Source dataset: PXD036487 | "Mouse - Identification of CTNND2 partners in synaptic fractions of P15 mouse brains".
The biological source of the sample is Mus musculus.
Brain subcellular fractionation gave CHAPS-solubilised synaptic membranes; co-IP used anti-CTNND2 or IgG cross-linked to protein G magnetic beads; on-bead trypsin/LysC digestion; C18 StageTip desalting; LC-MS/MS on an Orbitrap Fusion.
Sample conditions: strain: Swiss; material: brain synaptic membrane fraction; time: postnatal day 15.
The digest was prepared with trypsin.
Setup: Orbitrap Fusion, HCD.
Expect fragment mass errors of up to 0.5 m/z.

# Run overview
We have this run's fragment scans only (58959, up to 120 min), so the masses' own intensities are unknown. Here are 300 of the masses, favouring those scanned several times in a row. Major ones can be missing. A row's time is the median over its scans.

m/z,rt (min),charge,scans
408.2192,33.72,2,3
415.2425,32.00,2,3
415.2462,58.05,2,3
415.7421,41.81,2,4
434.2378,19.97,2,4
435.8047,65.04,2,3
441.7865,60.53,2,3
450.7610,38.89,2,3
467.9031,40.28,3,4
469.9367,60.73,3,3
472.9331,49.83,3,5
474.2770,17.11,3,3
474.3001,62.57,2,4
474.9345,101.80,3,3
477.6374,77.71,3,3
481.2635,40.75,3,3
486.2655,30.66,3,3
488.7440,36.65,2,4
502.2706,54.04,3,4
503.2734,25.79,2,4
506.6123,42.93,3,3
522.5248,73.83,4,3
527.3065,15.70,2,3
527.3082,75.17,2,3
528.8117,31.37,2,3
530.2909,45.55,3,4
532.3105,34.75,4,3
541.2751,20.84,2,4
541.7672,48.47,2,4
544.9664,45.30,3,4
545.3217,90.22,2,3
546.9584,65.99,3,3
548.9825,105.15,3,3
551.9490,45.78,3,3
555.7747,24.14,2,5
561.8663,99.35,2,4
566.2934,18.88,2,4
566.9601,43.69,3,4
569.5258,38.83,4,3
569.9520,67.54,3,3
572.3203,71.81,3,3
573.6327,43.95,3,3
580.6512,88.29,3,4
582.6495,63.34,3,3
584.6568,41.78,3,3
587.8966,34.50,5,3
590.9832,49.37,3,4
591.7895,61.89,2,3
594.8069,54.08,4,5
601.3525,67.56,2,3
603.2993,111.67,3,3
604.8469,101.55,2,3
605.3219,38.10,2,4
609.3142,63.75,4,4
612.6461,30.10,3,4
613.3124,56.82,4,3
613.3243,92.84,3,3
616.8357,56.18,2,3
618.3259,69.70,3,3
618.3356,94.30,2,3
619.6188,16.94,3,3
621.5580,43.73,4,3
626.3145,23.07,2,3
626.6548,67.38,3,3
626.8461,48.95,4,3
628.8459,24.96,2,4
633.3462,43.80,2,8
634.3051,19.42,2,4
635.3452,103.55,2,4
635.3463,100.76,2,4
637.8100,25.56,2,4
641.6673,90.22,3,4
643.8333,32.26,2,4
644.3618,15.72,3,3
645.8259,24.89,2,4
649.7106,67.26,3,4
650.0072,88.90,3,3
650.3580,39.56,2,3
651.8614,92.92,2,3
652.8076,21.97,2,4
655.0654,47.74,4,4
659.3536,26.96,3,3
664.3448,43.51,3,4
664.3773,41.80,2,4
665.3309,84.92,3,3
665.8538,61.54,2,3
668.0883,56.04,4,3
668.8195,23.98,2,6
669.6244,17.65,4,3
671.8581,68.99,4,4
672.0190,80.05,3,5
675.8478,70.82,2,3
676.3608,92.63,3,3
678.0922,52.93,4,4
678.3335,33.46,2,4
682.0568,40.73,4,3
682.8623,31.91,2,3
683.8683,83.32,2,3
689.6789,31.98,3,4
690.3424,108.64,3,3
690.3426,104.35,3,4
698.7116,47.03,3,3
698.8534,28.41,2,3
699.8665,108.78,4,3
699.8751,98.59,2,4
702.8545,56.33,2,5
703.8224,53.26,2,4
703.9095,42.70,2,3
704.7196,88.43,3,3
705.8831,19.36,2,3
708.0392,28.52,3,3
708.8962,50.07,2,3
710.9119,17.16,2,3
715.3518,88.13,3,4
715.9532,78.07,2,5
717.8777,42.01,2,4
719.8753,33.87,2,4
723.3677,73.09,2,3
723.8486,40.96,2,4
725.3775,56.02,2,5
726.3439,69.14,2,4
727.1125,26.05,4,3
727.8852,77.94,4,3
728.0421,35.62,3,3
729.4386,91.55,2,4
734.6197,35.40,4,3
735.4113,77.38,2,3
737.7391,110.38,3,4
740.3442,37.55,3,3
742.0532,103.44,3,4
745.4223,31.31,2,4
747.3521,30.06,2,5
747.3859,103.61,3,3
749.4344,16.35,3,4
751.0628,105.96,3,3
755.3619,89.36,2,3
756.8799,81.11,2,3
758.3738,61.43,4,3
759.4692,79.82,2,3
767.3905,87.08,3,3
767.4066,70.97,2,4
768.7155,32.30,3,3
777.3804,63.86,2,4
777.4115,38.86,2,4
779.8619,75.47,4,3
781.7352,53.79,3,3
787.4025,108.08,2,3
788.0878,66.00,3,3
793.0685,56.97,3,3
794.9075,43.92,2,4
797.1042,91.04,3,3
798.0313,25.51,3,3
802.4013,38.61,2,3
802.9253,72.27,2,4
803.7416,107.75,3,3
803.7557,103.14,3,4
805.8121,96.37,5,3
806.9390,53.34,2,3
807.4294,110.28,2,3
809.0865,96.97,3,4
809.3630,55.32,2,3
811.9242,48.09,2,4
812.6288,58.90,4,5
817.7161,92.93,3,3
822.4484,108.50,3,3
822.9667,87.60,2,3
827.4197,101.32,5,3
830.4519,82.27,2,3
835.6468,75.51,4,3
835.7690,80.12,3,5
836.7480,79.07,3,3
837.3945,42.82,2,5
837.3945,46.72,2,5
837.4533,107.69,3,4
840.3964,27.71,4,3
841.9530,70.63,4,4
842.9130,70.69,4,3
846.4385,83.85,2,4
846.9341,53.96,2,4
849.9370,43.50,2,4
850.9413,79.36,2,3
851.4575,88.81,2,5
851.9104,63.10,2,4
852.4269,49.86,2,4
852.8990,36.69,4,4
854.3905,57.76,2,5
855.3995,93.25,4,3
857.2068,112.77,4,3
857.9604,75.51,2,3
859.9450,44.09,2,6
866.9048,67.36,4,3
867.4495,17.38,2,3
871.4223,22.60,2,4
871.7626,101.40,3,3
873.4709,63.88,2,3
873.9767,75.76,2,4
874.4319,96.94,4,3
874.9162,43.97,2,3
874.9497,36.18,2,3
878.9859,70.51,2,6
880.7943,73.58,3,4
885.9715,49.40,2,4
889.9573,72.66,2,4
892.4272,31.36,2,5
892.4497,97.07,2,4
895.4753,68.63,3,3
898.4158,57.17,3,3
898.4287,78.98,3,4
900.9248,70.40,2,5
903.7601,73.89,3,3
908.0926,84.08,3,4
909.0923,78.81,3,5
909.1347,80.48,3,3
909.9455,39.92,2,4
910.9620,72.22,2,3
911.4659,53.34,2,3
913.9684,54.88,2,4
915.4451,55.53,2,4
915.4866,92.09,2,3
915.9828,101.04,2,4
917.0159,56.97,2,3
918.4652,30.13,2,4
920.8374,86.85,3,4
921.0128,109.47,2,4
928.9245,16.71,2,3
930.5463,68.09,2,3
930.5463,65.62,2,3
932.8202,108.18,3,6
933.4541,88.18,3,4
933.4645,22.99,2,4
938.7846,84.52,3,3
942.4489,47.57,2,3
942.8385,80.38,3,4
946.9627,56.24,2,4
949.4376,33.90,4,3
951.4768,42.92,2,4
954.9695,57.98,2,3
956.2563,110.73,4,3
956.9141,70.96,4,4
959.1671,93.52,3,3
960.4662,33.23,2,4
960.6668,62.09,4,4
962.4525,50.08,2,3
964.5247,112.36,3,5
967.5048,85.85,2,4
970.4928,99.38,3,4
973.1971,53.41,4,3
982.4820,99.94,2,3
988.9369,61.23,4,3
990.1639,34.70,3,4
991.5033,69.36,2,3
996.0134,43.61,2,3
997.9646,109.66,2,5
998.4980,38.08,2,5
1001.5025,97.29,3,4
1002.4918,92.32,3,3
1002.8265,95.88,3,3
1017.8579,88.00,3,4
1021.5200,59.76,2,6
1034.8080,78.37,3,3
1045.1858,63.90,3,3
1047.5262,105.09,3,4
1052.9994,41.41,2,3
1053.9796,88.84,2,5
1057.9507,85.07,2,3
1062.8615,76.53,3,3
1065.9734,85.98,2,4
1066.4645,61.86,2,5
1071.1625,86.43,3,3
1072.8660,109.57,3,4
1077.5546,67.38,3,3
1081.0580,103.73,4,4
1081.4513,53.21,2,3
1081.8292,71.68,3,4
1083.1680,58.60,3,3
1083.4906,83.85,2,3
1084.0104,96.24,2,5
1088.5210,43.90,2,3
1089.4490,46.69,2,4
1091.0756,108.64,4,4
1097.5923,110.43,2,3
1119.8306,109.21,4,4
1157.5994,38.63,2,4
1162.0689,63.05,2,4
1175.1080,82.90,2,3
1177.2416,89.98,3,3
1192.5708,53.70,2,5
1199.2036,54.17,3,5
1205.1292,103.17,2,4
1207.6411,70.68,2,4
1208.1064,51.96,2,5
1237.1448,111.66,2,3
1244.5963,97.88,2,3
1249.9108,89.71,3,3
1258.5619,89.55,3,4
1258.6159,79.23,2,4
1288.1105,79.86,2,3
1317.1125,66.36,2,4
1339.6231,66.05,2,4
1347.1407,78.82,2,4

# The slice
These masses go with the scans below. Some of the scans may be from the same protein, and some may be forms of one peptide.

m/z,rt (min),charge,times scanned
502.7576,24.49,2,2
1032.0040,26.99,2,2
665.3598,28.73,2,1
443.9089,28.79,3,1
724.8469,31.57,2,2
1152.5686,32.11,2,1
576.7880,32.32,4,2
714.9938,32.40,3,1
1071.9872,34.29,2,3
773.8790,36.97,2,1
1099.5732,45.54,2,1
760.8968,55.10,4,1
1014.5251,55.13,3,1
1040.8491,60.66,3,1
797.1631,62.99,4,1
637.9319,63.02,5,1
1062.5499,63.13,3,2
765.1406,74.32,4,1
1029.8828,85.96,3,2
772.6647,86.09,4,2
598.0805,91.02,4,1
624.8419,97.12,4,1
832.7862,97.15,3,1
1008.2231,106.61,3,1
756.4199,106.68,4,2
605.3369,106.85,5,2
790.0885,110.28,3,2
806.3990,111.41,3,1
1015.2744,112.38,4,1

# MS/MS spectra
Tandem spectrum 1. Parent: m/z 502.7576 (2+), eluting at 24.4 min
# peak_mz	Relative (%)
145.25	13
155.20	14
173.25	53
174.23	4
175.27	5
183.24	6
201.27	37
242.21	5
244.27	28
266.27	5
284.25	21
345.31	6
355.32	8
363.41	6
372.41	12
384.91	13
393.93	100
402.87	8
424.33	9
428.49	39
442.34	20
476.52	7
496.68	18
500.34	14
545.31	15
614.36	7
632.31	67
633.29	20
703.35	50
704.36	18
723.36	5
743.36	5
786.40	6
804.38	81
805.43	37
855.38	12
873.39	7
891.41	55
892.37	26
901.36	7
Candidate: LSTASCPTPK
Confidence in the match: near certain
Close rivals: none
Source protein: Gephyrin (Gphn, Q8BUV3)
Marked peaks: 173.25 a2, 183.24 b2-H2O, 201.27 b2, 244.27 y2, 284.25 b3-H2O, 355.32 b4-H2O, 402.87 y8^2, 424.33 y4-H2O, 442.34 y4, 545.31 y5, 614.36 y6-H2O, 632.31 y6, 633.29 y6 M+1, 703.35 y7, 704.36 y7 M+1, 743.36 b8-H2O, 786.40 y8-H2O, 804.38 y8, 805.43 y8 M+1, 873.39 y9-H2O, 891.41 y9, 892.37 y9 M+1

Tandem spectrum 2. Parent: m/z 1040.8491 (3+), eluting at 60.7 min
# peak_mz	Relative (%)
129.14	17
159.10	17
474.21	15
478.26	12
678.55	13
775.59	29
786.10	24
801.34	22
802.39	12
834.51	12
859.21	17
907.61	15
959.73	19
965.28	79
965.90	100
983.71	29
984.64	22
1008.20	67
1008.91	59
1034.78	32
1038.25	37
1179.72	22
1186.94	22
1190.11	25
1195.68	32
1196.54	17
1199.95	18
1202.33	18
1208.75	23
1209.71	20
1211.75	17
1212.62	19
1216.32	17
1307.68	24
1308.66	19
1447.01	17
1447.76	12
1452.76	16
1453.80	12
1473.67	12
Candidate: VKEVHDELEDLPS[Phospho]PPPPLSPPPTTSPHK
Confidence in the match: toss-up
Close rivals: none
Source protein: Gephyrin (Gphn, Q8BUV3), if the peptide is right
Marked peaks: 129.14 y1-H2O, 678.55 y13^2, 775.59 y15^2, 786.10 b14-H3PO4^2, 834.51 b15-H3PO4^2, 859.21 y16^2, 907.61 y17^2, 965.28 y26^3, 1008.20 p-H3PO4^3, 1034.78 p-H2O^3, 1307.68 b11, 1308.66 b11 M+1, 1447.01 y26^2, 1452.76 y14, 1453.80 y14 M+1, 1473.67 b13-H3PO4

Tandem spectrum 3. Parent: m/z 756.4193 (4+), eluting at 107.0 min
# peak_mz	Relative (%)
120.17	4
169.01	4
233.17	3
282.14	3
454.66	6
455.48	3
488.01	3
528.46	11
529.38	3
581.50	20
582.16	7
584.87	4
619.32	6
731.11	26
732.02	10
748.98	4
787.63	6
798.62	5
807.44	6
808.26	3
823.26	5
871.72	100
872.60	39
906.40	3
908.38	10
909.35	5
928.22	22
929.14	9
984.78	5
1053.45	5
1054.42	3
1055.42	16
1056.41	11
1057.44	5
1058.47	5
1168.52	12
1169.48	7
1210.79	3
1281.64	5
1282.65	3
Candidate: KGSQECFQFILPALPHAIDLLRDAIVK
Confidence in the match: very likely
Close rivals: none
Source protein: Gephyrin (Gphn, Q8BUV3)
Marked peaks: 120.17 immonium F, 169.01 b2-NH3, 454.66 b8^2, 528.46 b9^2, 581.50 y16^3, 584.87 b10^2, 619.32 y17^3, 731.11 y13^2, 787.63 y14^2, 823.26 y15^2, 871.72 y16^2, 908.38 b8, 909.35 b8 M+1, 928.22 y17^2, 984.78 y18^2, 1055.42 b9, 1056.41 b9 M+1, 1168.52 b10, 1169.48 b10 M+1, 1281.64 b11, 1282.65 b11 M+1

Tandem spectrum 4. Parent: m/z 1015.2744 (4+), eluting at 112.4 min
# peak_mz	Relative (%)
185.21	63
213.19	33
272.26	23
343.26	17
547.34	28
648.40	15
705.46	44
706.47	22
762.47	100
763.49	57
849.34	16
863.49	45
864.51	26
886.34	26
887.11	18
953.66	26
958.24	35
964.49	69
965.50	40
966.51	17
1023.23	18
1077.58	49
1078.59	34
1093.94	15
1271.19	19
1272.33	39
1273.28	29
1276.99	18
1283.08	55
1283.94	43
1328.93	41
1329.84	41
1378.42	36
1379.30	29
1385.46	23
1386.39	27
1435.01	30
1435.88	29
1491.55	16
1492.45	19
Candidate: IVPDEIEEIKETLIDWCDEKELNLILTTGGTGFAPR
Confidence in the match: very likely
Close rivals: none
Source protein: Gephyrin (Gphn, Q8BUV3)
Marked peaks: 185.21 a2, 213.19 b2, 272.26 y2, 343.26 y3, 547.34 y5, 648.40 y6, 705.46 y7, 706.47 y7 M+1, 762.47 y8, 763.49 y8 M+1, 863.49 y9, 864.51 y9 M+1, 953.66 b16-H2O^2, 964.49 y10, 965.50 y10 M+1, 1077.58 y11, 1078.59 y11 M+1, 1093.94 b28-H2O^3 or b28-NH3^3, 1276.99 y34-H2O^3 or y34-NH3^3, 1283.08 y34^3, 1378.42 b23^2, 1435.01 b24^2, 1491.55 b25^2

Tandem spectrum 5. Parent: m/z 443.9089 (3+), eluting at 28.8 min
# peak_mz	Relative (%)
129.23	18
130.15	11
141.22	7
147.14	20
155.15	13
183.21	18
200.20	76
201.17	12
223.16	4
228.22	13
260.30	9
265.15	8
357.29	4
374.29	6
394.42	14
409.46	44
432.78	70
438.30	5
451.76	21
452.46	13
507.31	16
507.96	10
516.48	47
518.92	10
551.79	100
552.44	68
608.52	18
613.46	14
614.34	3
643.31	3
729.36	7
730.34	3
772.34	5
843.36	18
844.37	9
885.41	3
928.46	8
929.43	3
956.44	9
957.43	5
Candidate: NLAEDRSGINLK
Confidence in the match: near certain
Close rivals: none
Source protein: Gephyrin (Gphn, Q8BUV3)
Marked peaks: 129.23 y1-H2O, 147.14 y1, 200.20 a2, 228.22 b2, 260.30 y2, 357.29 y3-NH3, 374.29 y3, 394.42 y7^2, 438.30 p-H2O^3, 451.76 y8^2, 507.31 y9-H2O^2, 516.48 y9^2, 551.79 y10^2, 608.52 y11^2, 843.36 b8, 844.37 b8 M+1, 885.41 y8-NH3, 956.44 b9, 957.43 b9 M+1

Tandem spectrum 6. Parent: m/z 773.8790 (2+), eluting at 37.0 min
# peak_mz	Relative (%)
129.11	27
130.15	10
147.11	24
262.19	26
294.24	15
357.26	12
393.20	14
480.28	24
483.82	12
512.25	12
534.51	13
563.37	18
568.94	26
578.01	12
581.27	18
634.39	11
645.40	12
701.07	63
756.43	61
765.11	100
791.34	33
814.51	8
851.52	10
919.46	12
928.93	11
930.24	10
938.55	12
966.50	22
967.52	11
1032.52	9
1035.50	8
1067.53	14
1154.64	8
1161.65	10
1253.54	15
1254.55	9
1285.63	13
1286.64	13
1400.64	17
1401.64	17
Candidate: HRMSPFPLTSMDK
Confidence in the match: near certain
Close rivals: none
Source protein: Gephyrin (Gphn, Q8BUV3)
Marked peaks: 129.11 y1-H2O, 147.11 y1, 262.19 y2, 294.24 b2, 393.20 y3, 480.28 y4, 483.82 b8^2, 512.25 b4, 534.51 b9^2, 578.01 b10^2, 581.27 y5, 701.07 b12^2, 756.43 b6, 765.11 p-H2O^2, 791.34 y7, 938.55 y8, 966.50 b8, 967.52 b8 M+1, 1035.50 y9, 1067.53 b9, 1154.64 b10, 1253.54 y11, 1254.55 y11 M+1, 1285.63 b11, 1286.64 b11 M+1, 1400.64 b12, 1401.64 b12 M+1

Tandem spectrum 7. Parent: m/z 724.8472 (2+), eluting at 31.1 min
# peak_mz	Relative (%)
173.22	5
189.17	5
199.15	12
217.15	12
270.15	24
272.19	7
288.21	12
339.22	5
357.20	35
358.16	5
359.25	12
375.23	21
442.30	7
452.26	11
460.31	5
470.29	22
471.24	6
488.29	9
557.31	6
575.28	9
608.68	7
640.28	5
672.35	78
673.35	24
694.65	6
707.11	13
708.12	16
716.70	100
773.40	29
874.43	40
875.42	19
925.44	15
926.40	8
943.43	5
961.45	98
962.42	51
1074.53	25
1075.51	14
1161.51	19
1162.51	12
Candidate: DTASLSTTPSESPR
Confidence in the match: near certain
Close rivals: none
Source protein: Gephyrin (Gphn, Q8BUV3)
Marked peaks: 189.17 a2, 199.15 b2-H2O, 217.15 b2, 270.15 b3-H2O, 272.19 y2, 288.21 b3, 357.20 b4-H2O, 359.25 y3, 375.23 b4, 460.31 a5, 470.29 b5-H2O or y4-H2O, 488.29 y4 or b5, 575.28 y5 or b6, 672.35 y6, 673.35 y6 M+1, 716.70 p-NH3^2, 773.40 y7, 874.43 y8, 875.42 y8 M+1, 961.45 y9, 962.42 y9 M+1, 1074.53 y10, 1075.51 y10 M+1, 1161.51 y11, 1162.51 y11 M+1

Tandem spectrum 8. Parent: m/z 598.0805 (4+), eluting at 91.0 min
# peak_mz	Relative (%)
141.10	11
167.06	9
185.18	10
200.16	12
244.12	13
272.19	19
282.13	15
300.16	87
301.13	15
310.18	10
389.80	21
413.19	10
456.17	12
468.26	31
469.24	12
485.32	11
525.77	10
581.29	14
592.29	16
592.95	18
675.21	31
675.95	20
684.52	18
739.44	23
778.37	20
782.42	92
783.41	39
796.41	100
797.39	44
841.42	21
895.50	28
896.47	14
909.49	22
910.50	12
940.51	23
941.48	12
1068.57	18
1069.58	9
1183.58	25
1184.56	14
Candidate: SGINLKDLVQDPSLLGGTISAYK
Confidence in the match: near certain
Close rivals: none
Source protein: Gephyrin (Gphn, Q8BUV3)
Marked peaks: 310.18 y2, 468.26 y4, 469.24 y4 M+1, 485.32 b5, 581.29 y5, 592.29 b11^2, 675.21 b13-H2O^2, 684.52 b13^2, 739.44 y7, 778.37 y8-H2O, 796.41 y8, 841.42 b8, 909.49 y9, 910.50 y9 M+1, 940.51 b9, 941.48 b9 M+1, 1068.57 b10, 1069.58 b10 M+1, 1183.58 b11, 1184.56 b11 M+1

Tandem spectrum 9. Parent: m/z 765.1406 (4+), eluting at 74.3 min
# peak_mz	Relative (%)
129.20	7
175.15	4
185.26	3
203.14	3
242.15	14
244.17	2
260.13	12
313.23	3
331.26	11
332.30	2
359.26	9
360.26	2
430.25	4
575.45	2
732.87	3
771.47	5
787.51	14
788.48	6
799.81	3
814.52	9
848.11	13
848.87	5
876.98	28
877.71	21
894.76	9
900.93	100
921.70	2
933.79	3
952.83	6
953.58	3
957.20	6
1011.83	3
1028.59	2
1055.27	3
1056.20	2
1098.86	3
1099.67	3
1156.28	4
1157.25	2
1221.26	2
Candidate: DSGVASTEDSSSSHITAAALAAKIPDSIISR
Confidence in the match: near certain
Close rivals: none
Source protein: Gephyrin (Gphn, Q8BUV3)
Marked peaks: 203.14 b2, 242.15 b3-H2O, 244.17 y2-H2O, 260.13 b3, 331.26 a4, 359.26 b4, 360.26 b4 M+1, 430.25 b5, 575.45 y5, 732.87 y22^3, 787.51 y7, 788.48 y7 M+1, 799.81 y16^2, 814.52 y24^3, 848.11 y25^3, 876.98 y26^3, 900.93 y27^3, 1011.83 y20^2, 1028.59 y9, 1055.27 y21^2, 1098.86 y22^2, 1099.67 y10, 1156.28 y23^2

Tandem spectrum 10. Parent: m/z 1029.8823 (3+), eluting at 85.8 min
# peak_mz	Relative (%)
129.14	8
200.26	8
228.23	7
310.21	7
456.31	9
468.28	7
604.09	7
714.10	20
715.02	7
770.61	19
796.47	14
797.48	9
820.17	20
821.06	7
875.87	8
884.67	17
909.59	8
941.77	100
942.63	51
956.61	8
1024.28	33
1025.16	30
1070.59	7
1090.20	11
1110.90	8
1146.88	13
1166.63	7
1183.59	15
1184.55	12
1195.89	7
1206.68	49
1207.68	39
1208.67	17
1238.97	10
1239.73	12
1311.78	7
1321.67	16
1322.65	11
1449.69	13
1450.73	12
Against scan 8, the neutral mass is about 698.33 Da heavier. Shared peaks include that scan's y2, y4, y8 and y9. Shifted by that mass, divided by the ion's charge: that scan's b5 to 1183.59 (b11 here), b11^2 to 941.77 (b17^2 here).
Candidate: NLAEDRSGINLKDLVQDPSLLGGTISAYK
Confidence in the match: near certain
Close rivals: none
Source protein: Gephyrin (Gphn, Q8BUV3)
Marked peaks: 129.14 y1-H2O, 200.26 a2, 228.23 b2, 310.21 y2, 468.28 y4, 604.09 y12^2, 714.10 b13^2, 770.61 b14^2, 796.47 y8, 797.48 y8 M+1, 820.17 b15^2, 909.59 y9, 941.77 b17^2, 956.61 b9, 1070.59 b10, 1090.20 b20^2, 1146.88 b21^2, 1183.59 b11, 1184.55 b11 M+1, 1206.68 y12, 1207.68 y12 M+1, 1311.78 b12, 1321.67 y13, 1322.65 y13 M+1, 1449.69 y14, 1450.73 y14 M+1

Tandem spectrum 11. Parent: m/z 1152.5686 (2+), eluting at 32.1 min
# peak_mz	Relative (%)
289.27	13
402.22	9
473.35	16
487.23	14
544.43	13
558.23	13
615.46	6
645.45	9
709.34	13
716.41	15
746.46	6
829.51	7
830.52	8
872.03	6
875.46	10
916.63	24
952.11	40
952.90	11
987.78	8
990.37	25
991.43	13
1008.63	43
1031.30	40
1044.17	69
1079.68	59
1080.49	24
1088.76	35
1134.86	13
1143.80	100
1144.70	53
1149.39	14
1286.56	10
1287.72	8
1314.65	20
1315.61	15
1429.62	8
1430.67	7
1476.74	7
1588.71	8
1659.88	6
Candidate: KDSGVASTEDSSSSHITAAALAAK
Confidence in the match: near certain
Close rivals: none
Source protein: Gephyrin (Gphn, Q8BUV3)
Marked peaks: 289.27 y3, 402.22 y4, 473.35 y5, 487.23 b5, 544.43 y6, 558.23 b6, 615.46 y7, 645.45 b7, 716.41 y8, 746.46 b8, 829.51 y9, 830.52 y17^2, 872.03 b18-H2O^2, 875.46 b9, 916.63 b19^2, 952.11 b20^2, 987.78 y21^2, 990.37 b10, 991.43 b10 M+1, 1008.63 b21^2, 1031.30 y22^2, 1044.17 b22^2, 1079.68 b23^2 or y23-H2O^2, 1088.76 y23^2, 1143.80 p-H2O^2, 1314.65 y14, 1315.61 y14 M+1, 1429.62 y15, 1430.67 y15 M+1, 1588.71 b16, 1659.88 y17

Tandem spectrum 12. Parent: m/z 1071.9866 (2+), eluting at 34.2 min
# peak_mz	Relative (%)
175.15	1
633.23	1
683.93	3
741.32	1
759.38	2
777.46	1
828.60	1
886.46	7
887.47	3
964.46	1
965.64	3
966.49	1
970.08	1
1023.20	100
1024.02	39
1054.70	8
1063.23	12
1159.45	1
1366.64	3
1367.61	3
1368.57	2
Candidate: DTASLSTTPSES[Phospho]PRAQATSR
Confidence in the match: likely
Close rivals: DTASLSTTPS[Phospho]ESPRAQATSR - long shot
The site of the modification is ambiguous.
Source protein: Gephyrin (Gphn, Q8BUV3)
Marked peaks for the first candidate: 175.15 y1, 683.93 y12^2, 759.38 b8-H2O, 777.46 b8, 886.46 y8, 887.47 y8 M+1, 965.64 y19-H3PO4^2, 1023.20 p-H3PO4^2, 1063.23 p-H2O^2, 1159.45 b12-H3PO4, 1366.64 y12, 1367.61 y12 M+1

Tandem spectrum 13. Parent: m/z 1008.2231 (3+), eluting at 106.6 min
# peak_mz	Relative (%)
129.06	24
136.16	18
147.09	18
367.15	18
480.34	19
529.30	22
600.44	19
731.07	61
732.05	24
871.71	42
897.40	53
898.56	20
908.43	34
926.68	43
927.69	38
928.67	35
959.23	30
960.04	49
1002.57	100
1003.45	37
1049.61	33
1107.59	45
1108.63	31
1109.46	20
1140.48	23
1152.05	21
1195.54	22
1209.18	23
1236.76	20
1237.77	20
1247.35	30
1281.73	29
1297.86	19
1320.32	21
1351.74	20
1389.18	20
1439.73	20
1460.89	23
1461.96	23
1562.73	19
The same neutral mass as scan 3, at another charge and at about the same time. Recurring here: scan 3's b8, b11, y13^2 and y16^2.
Candidate: KGSQECFQFILPALPHAIDLLRDAIVK
Confidence in the match: very likely
Close rivals: none
Source protein: Gephyrin (Gphn, Q8BUV3)
Marked peaks: 129.06 y1-H2O, 147.09 y1, 731.07 y13^2, 871.71 y16^2, 908.43 b8, 926.68 b25^3, 1002.57 p-H2O^3, 1195.54 y21^2, 1247.35 y22^2, 1281.73 b11, 1389.18 b25^2, 1460.89 y13, 1461.96 y13 M+1, 1562.73 b14

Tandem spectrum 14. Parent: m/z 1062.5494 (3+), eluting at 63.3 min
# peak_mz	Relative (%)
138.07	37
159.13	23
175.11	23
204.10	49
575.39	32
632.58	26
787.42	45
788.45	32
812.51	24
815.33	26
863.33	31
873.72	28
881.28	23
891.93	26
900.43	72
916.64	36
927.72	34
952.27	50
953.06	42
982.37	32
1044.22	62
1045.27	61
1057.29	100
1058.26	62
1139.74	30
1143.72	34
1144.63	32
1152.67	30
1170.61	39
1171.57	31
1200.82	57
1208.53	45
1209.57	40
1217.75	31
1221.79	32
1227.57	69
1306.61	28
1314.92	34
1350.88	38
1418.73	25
Relative to scan 11, the neutral mass is about 881.50 Da heavier. Shared peaks include that scan's b19^2, b20^2 and b22^2. Shifted by that mass: scan 11's y3 to 1170.61 (y11 here).
Candidate: KDSGVASTEDSSSSHITAAALAAKIPDSIISR
Confidence in the match: very likely
Close rivals: none
Source protein: Gephyrin (Gphn, Q8BUV3)
Marked peaks: 175.11 y1, 575.39 y5, 787.42 y7, 881.28 b18^2, 900.43 y8, 916.64 b19^2, 952.27 b20^2, 1044.22 b22^2, 1143.72 b24^2, 1170.61 y11, 1171.57 y11 M+1, 1306.61 b27^2, 1314.92 y26^2

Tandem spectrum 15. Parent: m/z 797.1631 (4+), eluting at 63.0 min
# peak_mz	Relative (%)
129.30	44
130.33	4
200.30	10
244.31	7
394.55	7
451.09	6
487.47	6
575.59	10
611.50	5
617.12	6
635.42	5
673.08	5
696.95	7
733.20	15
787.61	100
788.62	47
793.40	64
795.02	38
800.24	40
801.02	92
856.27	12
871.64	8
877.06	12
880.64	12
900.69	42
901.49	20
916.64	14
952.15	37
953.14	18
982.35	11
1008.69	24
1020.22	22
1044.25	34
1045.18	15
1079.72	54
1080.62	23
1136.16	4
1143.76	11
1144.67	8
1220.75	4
The same neutral mass as scan 14, at another charge and at about the same time. Recurring here: that scan's b19^2, b20^2, b22^2, b24^2, y5, y7 and y8.
Candidate: KDSGVASTEDSSSSHITAAALAAKIPDSIISR
Confidence in the match: near certain
Close rivals: none
Source protein: Gephyrin (Gphn, Q8BUV3)
Marked peaks: 394.55 y7^2, 451.09 y8^2, 487.47 b5, 575.59 y5, 617.12 y18^3, 635.42 b20^3, 673.08 b21^3, 733.20 y22^3, 787.61 y7, 788.62 y7 M+1, 795.02 b16^2, 856.27 y17^2, 877.06 y26^3, 900.69 y8, 901.49 y8 M+1, 916.64 b19^2, 952.15 b20^2, 1008.69 b21^2, 1020.22 y31^3, 1044.25 b22^2, 1079.72 b23^2, 1143.76 b24^2, 1220.75 y24^2

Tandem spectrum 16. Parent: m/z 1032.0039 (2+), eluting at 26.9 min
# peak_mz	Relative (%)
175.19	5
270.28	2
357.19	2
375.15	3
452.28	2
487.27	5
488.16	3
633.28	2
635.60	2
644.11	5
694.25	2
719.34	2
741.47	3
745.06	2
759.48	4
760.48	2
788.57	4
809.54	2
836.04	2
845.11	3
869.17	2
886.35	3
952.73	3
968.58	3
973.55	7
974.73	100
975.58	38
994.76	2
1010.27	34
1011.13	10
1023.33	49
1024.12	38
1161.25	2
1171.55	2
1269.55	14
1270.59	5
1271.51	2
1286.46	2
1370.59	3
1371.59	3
Against scan 7, this peptide measures about 614.31 Da heavier. The peaks in common include scan 7's b4. Shifted by that mass: that scan's y2 to 886.35 (y8 here), y3 to 973.55 (y9 here), y6 to 1286.46 (y12 here).
Candidate: DTASLSTTPSESPRAQATSR
Confidence in the match: near certain
Close rivals: none
Source protein: Gephyrin (Gphn, Q8BUV3)
Marked peaks: 175.19 y1, 357.19 b4-H2O, 375.15 b4, 633.28 y6, 644.11 y12^2, 759.48 b8-H2O, 760.48 b8-H2O M+1, 788.57 y15^2, 845.11 y16^2, 886.35 y8, 973.55 y9, 974.73 y19^2, 1023.33 p-H2O^2, 1171.55 y11-H2O, 1269.55 y12-NH3, 1270.59 y12-NH3 M+1, 1286.46 y12, 1370.59 y13-NH3, 1371.59 y13-NH3 M+1

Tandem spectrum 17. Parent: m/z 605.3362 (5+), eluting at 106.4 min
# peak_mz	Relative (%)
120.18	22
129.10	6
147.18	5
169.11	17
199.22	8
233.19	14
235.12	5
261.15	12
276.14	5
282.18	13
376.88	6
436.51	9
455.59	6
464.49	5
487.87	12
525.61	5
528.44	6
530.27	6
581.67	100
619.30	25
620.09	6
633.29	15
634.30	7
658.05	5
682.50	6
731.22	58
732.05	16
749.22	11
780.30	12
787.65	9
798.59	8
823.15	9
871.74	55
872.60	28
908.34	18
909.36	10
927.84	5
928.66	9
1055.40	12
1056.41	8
The same neutral mass as scan 13, at another charge and at about the same time. Shared peaks include scan 13's b8, y1, y13^2 and y16^2.
Candidate: KGSQECFQFILPALPHAIDLLRDAIVK
Confidence in the match: near certain
Close rivals: none
Source protein: Gephyrin (Gphn, Q8BUV3)
Marked peaks: 120.18 immonium F, 129.10 y1-H2O, 147.18 y1, 169.11 b2-NH3, 464.49 y8^2, 487.87 y13^3, 525.61 y14^3, 530.27 b5, 581.67 y16^3, 619.30 y17^3, 633.29 b6, 634.30 b6 M+1, 682.50 y12^2, 731.22 y13^2, 780.30 b7, 787.65 y14^2, 823.15 y15^2, 871.74 y16^2, 908.34 b8, 909.36 b8 M+1, 1055.40 b9, 1056.41 b9 M+1

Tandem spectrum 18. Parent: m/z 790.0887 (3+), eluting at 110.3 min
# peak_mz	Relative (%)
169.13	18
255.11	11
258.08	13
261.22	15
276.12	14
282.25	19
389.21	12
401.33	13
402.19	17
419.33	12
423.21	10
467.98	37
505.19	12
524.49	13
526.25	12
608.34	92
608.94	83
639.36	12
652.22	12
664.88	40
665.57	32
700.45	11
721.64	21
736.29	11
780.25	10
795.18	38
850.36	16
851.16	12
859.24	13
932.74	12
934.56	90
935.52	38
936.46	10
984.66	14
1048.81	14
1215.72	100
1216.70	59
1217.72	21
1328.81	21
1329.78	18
Candidate: GSQECFQFILPALPHAIDLLR
Confidence in the match: near certain
Close rivals: none
Source protein: Gephyrin (Gphn, Q8BUV3)
Marked peaks: 255.11 b3-H2O, 401.33 y3, 402.19 b4, 419.33 y7^2, 467.98 y8^2, 505.19 b5, 524.49 y9^2 or y14-H2O^3, 608.34 y11^2, 652.22 b6, 664.88 y12^2, 700.45 y6, 721.64 y13^2, 780.25 b7, 795.18 y14^2, 859.24 y15^2, 932.74 y16^2, 934.56 y8, 935.52 y8 M+1, 984.66 b18^2, 1048.81 y18^2, 1215.72 y11, 1216.70 y11 M+1, 1328.81 y12, 1329.78 y12 M+1

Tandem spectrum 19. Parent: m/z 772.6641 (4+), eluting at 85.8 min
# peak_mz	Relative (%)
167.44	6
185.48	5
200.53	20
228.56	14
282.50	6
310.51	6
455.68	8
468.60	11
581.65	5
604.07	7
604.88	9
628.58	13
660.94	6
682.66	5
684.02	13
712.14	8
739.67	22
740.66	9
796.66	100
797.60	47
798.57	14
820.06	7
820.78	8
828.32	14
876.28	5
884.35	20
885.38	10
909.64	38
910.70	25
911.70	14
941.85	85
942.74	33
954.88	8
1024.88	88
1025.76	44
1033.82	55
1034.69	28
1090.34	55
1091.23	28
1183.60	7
Same neutral mass as scan 10, in a different charge state and at about the same time. The peaks in common include scan 10's b15^2, b17^2, b20^2, y2, y4, y8, y9 and y12^2.
Candidate: NLAEDRSGINLKDLVQDPSLLGGTISAYK
Confidence in the match: very likely
Close rivals: none
Source protein: Gephyrin (Gphn, Q8BUV3)
Marked peaks: 200.53 a2, 228.56 b2, 310.51 y2, 455.68 y9^2, 468.60 y4, 581.65 y5, 604.07 y12^2, 682.66 y6, 739.67 y7, 740.66 y7 M+1, 796.66 y8, 797.60 y8 M+1, 820.06 b15^2, 884.35 b16^2, 909.64 y9, 910.70 y9 M+1, 941.85 b17^2, 1024.88 b19-H2O^2, 1033.82 b19^2, 1090.34 b20^2, 1183.60 b11

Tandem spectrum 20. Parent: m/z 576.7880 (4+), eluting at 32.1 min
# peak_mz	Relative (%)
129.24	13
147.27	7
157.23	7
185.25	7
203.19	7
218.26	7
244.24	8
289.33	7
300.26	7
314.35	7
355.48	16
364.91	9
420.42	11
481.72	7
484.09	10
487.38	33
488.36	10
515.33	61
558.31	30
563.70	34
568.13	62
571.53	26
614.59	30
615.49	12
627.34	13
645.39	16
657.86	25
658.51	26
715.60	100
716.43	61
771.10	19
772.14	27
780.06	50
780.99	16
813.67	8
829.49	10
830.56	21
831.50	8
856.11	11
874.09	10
The same neutral mass as scan 11, in a different charge state and at about the same time. Recurring here: scan 11's b5, b6, b7, y3, y7, y9 and y17^2.
Candidate: KDSGVASTEDSSSSHITAAALAAK
Confidence in the match: near certain
Close rivals: none
Source protein: Gephyrin (Gphn, Q8BUV3)
Marked peaks: 147.27 y1, 218.26 y2, 289.33 y3, 484.09 y10^2, 487.38 b5, 488.36 b5 M+1, 558.31 b6, 614.59 y13^2, 615.49 y7, 627.34 b7-H2O, 645.39 b7, 657.86 y14^2, 715.60 y15^2, 771.10 y16-H2O^2, 780.06 y16^2, 829.49 y9, 830.56 y17^2, 874.09 y18^2

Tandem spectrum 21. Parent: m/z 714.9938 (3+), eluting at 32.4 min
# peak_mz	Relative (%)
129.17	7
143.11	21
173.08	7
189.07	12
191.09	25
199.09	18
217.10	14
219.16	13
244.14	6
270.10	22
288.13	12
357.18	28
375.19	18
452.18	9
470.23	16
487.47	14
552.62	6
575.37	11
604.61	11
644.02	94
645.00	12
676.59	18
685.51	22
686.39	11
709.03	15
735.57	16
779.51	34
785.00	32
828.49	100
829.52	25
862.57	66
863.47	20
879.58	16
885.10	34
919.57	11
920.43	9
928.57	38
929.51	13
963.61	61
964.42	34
Candidate: not identified

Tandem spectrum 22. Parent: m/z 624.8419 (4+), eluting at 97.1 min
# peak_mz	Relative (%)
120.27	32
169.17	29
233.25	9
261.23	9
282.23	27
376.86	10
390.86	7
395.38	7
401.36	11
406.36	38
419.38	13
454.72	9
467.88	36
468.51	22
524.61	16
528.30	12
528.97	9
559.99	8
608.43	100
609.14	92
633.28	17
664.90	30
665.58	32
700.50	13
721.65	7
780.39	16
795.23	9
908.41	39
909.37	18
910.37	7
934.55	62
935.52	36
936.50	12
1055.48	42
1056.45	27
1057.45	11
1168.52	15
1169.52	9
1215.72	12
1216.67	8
Against scan 18, the neutral mass is about 128.09 Da heavier. Recurring here: that scan's y7^2, y8, y8^2, y11, y11^2, y12^2, y13^2 and y14^2. Shifted by that mass: scan 18's b5 to 633.28 (b6 here), b6 to 780.39 (b7 here), b7 to 908.41 (b8 here).
Candidate: KGSQECFQFILPALPHAIDLLR
Confidence in the match: near certain
Close rivals: none
Source protein: Gephyrin (Gphn, Q8BUV3)
Marked peaks: 120.27 immonium F, 169.17 b2-NH3, 390.86 b7^2, 401.36 y3, 406.36 y11^3, 419.38 y7^2, 454.72 b8^2, 467.88 y8^2, 528.30 b9^2, 559.99 y10^2, 608.43 y11^2, 633.28 b6, 664.90 y12^2, 700.50 y6, 721.65 y13^2, 780.39 b7, 795.23 y14^2, 908.41 b8, 909.37 b8 M+1, 934.55 y8, 935.52 y8 M+1, 1055.48 b9, 1056.45 b9 M+1, 1168.52 b10, 1169.52 b10 M+1, 1215.72 y11, 1216.67 y11 M+1

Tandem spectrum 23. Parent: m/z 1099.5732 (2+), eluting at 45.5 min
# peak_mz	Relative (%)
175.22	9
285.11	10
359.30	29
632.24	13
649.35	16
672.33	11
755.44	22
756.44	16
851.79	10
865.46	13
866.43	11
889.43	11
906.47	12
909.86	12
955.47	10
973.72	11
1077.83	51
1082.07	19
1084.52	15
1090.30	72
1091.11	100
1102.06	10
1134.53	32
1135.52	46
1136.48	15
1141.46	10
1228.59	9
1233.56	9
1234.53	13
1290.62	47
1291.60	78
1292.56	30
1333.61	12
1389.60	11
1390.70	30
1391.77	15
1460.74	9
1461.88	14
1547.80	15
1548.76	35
Candidate: GVQVLPRDTASLSTTPSESPR
Confidence in the match: very likely
Close rivals: none
Source protein: Gephyrin (Gphn, Q8BUV3)
Marked peaks: 175.22 y1, 285.11 b3, 359.30 y3, 672.33 y6, 851.79 y16^2, 865.46 b8, 1090.30 p-H2O^2, 1333.61 y13

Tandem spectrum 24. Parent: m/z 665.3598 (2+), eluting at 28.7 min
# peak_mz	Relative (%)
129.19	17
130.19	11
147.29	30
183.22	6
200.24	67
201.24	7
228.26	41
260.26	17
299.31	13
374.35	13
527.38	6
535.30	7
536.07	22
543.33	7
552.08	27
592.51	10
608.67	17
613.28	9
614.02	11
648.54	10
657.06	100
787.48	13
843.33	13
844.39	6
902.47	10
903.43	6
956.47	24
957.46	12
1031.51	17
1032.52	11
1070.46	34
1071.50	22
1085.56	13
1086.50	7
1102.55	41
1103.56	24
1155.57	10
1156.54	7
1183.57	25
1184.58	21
Same neutral mass as scan 5, in a different charge state and at about the same time. Shared peaks include scan 5's b2, b8, b9, y1, y2, y3, y10^2 and y11^2.
Candidate: NLAEDRSGINLK
Confidence in the match: near certain
Close rivals: none
Source protein: Gephyrin (Gphn, Q8BUV3)
Marked peaks: 129.19 y1-H2O, 147.29 y1, 200.24 a2, 228.26 b2, 260.26 y2, 299.31 b3, 374.35 y3, 527.38 y5-NH3, 536.07 b10^2, 543.33 b5, 552.08 y10^2, 592.51 b11^2, 608.67 y11^2, 613.28 y6-H2O, 787.48 y7, 843.33 b8, 844.39 b8 M+1, 902.47 y8, 903.43 y8 M+1, 956.47 b9, 957.46 b9 M+1, 1031.51 y9, 1032.52 y9 M+1, 1070.46 b10, 1071.50 b10 M+1, 1085.56 y10-NH3, 1086.50 y10-NH3 M+1, 1102.55 y10, 1103.56 y10 M+1, 1155.57 a11, 1183.57 b11, 1184.58 b11 M+1

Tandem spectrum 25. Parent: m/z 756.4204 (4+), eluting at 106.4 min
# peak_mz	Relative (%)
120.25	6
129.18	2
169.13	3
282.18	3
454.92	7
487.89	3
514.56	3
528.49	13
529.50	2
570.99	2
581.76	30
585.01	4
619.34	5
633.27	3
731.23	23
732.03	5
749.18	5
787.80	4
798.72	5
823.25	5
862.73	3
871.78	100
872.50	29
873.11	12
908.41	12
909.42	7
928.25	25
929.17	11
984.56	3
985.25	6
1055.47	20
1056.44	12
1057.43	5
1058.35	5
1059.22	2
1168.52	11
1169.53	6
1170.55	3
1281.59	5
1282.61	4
Same precursor as scan 3. Recurring here: scan 3's y13^2, y14^2, y15^2, y16^2, y16^3, y17^2, y17^3 and y18^2.
Candidate: KGSQECFQFILPALPHAIDLLRDAIVK
Confidence in the match: very likely
Close rivals: none
Source protein: Gephyrin (Gphn, Q8BUV3)
Marked peaks: 120.25 immonium F, 129.18 y1-H2O, 169.13 b2-NH3, 454.92 b8^2, 487.89 y13^3, 528.49 b9^2, 581.76 y16^3, 585.01 b10^2, 619.34 y17^3, 633.27 b6, 731.23 y13^2, 787.80 y14^2, 823.25 y15^2, 862.73 y16-H2O^2, 871.78 y16^2, 908.41 b8, 909.42 b8 M+1, 928.25 y17^2, 984.56 y18^2, 1055.47 b9, 1056.44 b9 M+1, 1058.35 y19^2, 1168.52 b10, 1169.53 b10 M+1, 1281.59 b11, 1282.61 b11 M+1

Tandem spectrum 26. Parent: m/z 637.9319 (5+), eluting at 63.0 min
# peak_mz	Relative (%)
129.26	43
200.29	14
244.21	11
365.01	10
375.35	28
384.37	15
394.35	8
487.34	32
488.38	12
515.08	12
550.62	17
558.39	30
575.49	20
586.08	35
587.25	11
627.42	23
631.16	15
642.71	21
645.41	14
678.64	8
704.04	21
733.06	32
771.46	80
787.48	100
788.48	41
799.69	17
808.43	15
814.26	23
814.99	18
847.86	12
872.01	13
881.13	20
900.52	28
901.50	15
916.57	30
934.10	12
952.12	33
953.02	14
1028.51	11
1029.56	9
Same neutral mass as scan 15, in a different charge state and at about the same time. Recurring here: scan 15's b5, b19^2, b20^2, y5, y7, y7^2 and y22^3.
Candidate: KDSGVASTEDSSSSHITAAALAAKIPDSIISR
Confidence in the match: near certain
Close rivals: none
Source protein: Gephyrin (Gphn, Q8BUV3)
Marked peaks: 375.35 y3, 394.35 y7^2, 487.34 b5, 488.38 y4, 515.08 y9^2, 550.62 y10^2, 558.39 b6, 575.49 y5, 586.08 y11^2, 627.42 b7-H2O, 642.71 y12^2, 645.41 b7, 704.04 y21^3, 733.06 y22^3, 771.46 y23^3, 787.48 y7, 788.48 y7 M+1, 799.69 y16^2, 814.26 y24^3, 847.86 y25^3 or y17-NH3^2, 872.01 b18-H2O^2, 881.13 b18^2, 916.57 b19^2, 952.12 b20^2

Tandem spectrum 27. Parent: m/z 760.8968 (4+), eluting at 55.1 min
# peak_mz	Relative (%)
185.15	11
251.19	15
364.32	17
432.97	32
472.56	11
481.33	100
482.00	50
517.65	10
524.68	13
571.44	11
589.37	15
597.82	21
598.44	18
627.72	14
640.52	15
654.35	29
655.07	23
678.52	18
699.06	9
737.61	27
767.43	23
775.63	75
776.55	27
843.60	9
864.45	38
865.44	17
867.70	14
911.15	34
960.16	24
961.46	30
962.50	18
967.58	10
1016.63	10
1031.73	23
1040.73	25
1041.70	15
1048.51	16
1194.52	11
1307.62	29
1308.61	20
Candidate: VKEVHDELEDLPSPPPPLSPPPTTSPHK
Confidence in the match: very likely
Close rivals: none
Source protein: Gephyrin (Gphn, Q8BUV3)
Marked peaks: 432.97 y8^2, 481.33 y9^2, 517.65 y15^3, 597.82 b10^2, 654.35 b11^2, 678.52 y13^2, 767.43 y7, 775.63 y15^2, 843.60 b15^2, 864.45 y8, 865.44 y8 M+1, 867.70 y17^2, 961.46 y9, 962.50 y9 M+1, 1031.73 b19-H2O^2, 1040.73 b19^2, 1048.51 y10, 1194.52 b10, 1307.62 b11, 1308.61 b11 M+1

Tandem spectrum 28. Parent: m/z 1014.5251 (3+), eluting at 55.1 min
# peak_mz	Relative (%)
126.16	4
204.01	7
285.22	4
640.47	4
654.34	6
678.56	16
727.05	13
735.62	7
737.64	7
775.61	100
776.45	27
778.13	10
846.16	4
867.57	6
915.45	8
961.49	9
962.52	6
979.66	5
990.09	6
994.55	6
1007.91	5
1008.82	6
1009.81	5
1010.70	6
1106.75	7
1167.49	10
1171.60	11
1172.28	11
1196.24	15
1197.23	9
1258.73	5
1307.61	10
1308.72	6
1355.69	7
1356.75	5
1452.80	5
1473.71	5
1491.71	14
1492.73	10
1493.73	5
Candidate: VKEVHDELEDLPSPPPPLSPPPTTSPHK picked at isotope +1
Confidence in the match: very likely
Close rivals: none
Source protein: Gephyrin (Gphn, Q8BUV3)
Marked peaks: 285.22 y5^2, 654.34 b11^2, 678.56 y13^2, 727.05 y14^2, 735.62 y21^3, 775.61 y15^2, 867.57 y17^2, 961.49 y9, 962.52 y9 M+1, 1167.49 y22^2, 1258.73 y12, 1307.61 b11, 1308.72 b11 M+1, 1355.69 y13, 1356.75 y13 M+1, 1452.80 y14, 1473.71 b13-H2O, 1491.71 b13, 1492.73 b13 M+1

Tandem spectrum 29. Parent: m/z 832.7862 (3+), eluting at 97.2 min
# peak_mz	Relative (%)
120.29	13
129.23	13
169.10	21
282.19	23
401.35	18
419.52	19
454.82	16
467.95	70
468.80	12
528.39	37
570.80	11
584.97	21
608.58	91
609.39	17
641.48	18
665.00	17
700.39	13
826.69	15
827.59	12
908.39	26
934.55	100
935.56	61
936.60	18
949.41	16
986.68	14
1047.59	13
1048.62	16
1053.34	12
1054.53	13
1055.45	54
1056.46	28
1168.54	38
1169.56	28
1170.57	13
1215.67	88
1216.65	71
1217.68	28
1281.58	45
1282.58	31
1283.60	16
Same neutral mass as scan 22, in a different charge state and at about the same time. Recurring here: scan 22's y3, y6, y7^2, y8, y8^2, y11, y11^2 and y12^2.
Candidate: KGSQECFQFILPALPHAIDLLR
Confidence in the match: very likely
Close rivals: none
Source protein: Gephyrin (Gphn, Q8BUV3)
Marked peaks: 169.10 b2-NH3, 401.35 y3, 419.52 y7^2, 454.82 b8^2, 467.95 y8^2, 528.39 b9^2, 584.97 b10^2, 608.58 y11^2, 641.48 b11^2, 665.00 y12^2, 700.39 y6, 826.69 p-H2O^3, 908.39 b8, 934.55 y8, 935.56 y8 M+1, 1047.59 y9, 1048.62 y18^2 or b19^2, 1055.45 b9, 1056.46 b9 M+1, 1168.54 b10, 1169.56 b10 M+1, 1215.67 y11, 1216.65 y11 M+1, 1281.58 b11, 1282.58 b11 M+1

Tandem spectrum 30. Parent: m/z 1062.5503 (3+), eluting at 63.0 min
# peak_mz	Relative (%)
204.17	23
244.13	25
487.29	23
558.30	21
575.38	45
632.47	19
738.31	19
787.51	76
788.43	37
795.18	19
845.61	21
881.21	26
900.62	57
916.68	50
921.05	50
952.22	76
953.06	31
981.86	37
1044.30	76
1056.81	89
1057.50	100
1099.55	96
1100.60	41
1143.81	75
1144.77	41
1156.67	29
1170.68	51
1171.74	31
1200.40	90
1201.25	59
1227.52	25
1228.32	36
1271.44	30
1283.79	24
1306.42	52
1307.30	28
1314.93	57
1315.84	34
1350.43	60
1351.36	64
Same precursor as scan 14 and at about the same time. Recurring here: scan 14's b22^2, b24^2, b27^2, y5, y7, y8, y11 and y26^2.
Candidate: KDSGVASTEDSSSSHITAAALAAKIPDSIISR
Confidence in the match: very likely
Close rivals: none
Source protein: Gephyrin (Gphn, Q8BUV3)
Marked peaks: 487.29 b5, 558.30 b6, 575.38 y5, 738.31 b15^2, 787.51 y7, 788.43 y7 M+1, 795.18 b16^2, 845.61 b17^2, 881.21 b18^2, 900.62 y8, 916.68 b19^2, 952.22 b20^2, 981.86 y30^3, 1044.30 b22^2, 1056.81 p-H2O^3, 1099.55 y10, 1100.60 y10 M+1, 1143.81 b24^2, 1170.68 y11, 1171.74 y11 M+1, 1200.40 b25^2, 1271.44 y25^2, 1283.79 y12, 1306.42 b27^2, 1314.93 y26^2, 1350.43 y27^2

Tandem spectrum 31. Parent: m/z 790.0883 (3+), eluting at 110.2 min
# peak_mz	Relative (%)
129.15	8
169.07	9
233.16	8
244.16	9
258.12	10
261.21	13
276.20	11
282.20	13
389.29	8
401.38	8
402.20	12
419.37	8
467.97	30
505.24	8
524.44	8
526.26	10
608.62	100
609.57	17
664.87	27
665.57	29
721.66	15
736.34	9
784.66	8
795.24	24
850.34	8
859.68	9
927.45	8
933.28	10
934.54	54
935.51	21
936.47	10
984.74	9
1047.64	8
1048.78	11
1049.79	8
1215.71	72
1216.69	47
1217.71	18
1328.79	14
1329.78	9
The same precursor as scan 18 and at about the same time. The peaks in common include that scan's y8^2, y11, y11^2, y12, y12^2, y13^2, y14^2 and y18^2.
Candidate: GSQECFQFILPALPHAIDLLR
Confidence in the match: near certain
Close rivals: none
Source protein: Gephyrin (Gphn, Q8BUV3)
Marked peaks: 401.38 y3, 402.20 b4, 419.37 y7^2, 467.97 y8^2, 505.24 b5, 608.62 y11^2, 664.87 y12^2, 721.66 y13^2, 795.24 y14^2, 927.45 b8, 934.54 y8, 935.51 y8 M+1, 984.74 b18^2, 1047.64 y9, 1048.78 y18^2, 1215.71 y11, 1216.69 y11 M+1, 1328.79 y12, 1329.78 y12 M+1

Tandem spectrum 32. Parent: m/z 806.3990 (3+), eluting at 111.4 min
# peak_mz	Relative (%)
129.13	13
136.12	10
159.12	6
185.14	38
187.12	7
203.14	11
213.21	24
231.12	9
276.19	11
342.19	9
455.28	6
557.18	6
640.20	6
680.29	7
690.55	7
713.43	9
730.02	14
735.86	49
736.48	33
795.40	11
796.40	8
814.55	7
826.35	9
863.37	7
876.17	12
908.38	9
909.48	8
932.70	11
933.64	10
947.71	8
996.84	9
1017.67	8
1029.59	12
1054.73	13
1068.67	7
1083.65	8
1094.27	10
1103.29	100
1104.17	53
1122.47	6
Candidate: IVPDEIEEIKETLIDWCDEK
Confidence in the match: near certain
Close rivals: none
Source protein: Gephyrin (Gphn, Q8BUV3)
Marked peaks: 129.13 y1-H2O, 159.12 immonium W, 185.14 a2, 213.21 b2, 276.19 y2, 680.29 y5, 735.86 y18^3, 795.40 y6, 876.17 y14^2, 908.38 y7, 932.70 y15^2, 996.84 y16^2, 1054.73 y17^2, 1094.27 y18-H2O^2, 1103.29 y18^2, 1122.47 y9

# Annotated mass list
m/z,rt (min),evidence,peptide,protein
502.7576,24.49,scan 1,LSTASCPTPK,Gphn
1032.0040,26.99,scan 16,DTASLSTTPSESPRAQATSR,Gphn
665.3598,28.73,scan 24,NLAEDRSGINLK,Gphn
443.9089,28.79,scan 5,NLAEDRSGINLK,Gphn
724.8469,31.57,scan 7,DTASLSTTPSESPR,Gphn
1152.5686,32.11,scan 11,KDSGVASTEDSSSSHITAAALAAK,Gphn
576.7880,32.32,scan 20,KDSGVASTEDSSSSHITAAALAAK,Gphn
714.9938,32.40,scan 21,unknown,-
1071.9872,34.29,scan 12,DTASLSTTPSES[Phospho]PRAQATSR (site uncertain),Gphn
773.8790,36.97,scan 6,HRMSPFPLTSMDK,Gphn
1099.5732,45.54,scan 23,GVQVLPRDTASLSTTPSESPR,Gphn
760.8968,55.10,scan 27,VKEVHDELEDLPSPPPPLSPPPTTSPHK,Gphn
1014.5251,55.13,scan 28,VKEVHDELEDLPSPPPPLSPPPTTSPHK picked at isotope +1,Gphn
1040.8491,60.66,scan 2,VKEVHDELEDLPS[Phospho]PPPPLSPPPTTSPHK (uncertain),"Gphn, if the peptide is right"
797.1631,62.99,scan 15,KDSGVASTEDSSSSHITAAALAAKIPDSIISR,Gphn
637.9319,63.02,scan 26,KDSGVASTEDSSSSHITAAALAAKIPDSIISR,Gphn
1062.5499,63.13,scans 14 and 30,KDSGVASTEDSSSSHITAAALAAKIPDSIISR,Gphn
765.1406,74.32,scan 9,DSGVASTEDSSSSHITAAALAAKIPDSIISR,Gphn
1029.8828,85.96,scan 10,NLAEDRSGINLKDLVQDPSLLGGTISAYK,Gphn
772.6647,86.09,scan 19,NLAEDRSGINLKDLVQDPSLLGGTISAYK,Gphn
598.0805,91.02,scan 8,SGINLKDLVQDPSLLGGTISAYK,Gphn
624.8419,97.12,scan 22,KGSQECFQFILPALPHAIDLLR,Gphn
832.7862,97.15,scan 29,KGSQECFQFILPALPHAIDLLR,Gphn
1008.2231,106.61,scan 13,KGSQECFQFILPALPHAIDLLRDAIVK,Gphn
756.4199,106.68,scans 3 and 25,KGSQECFQFILPALPHAIDLLRDAIVK,Gphn
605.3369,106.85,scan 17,KGSQECFQFILPALPHAIDLLRDAIVK,Gphn
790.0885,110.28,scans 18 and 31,GSQECFQFILPALPHAIDLLR,Gphn
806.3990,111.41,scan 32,IVPDEIEEIKETLIDWCDEK,Gphn
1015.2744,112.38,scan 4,IVPDEIEEIKETLIDWCDEKELNLILTTGGTGFAPR,Gphn

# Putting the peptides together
- Scans 1, 3, 4, 5, 6, 7, 8, 9, 10, 11, 12, 13, 14, 15, 16, 17, 18, 19, 20, 22, 23, 24, 25, 26, 27, 28, 29, 30, 31 and 32: 17 peptides of Gephyrin (Gphn, Q8BUV3). These scans cover residues 29-93, 149-203, 220-288 and 349-361 of its 769 residues. Scan 2 may belong here too.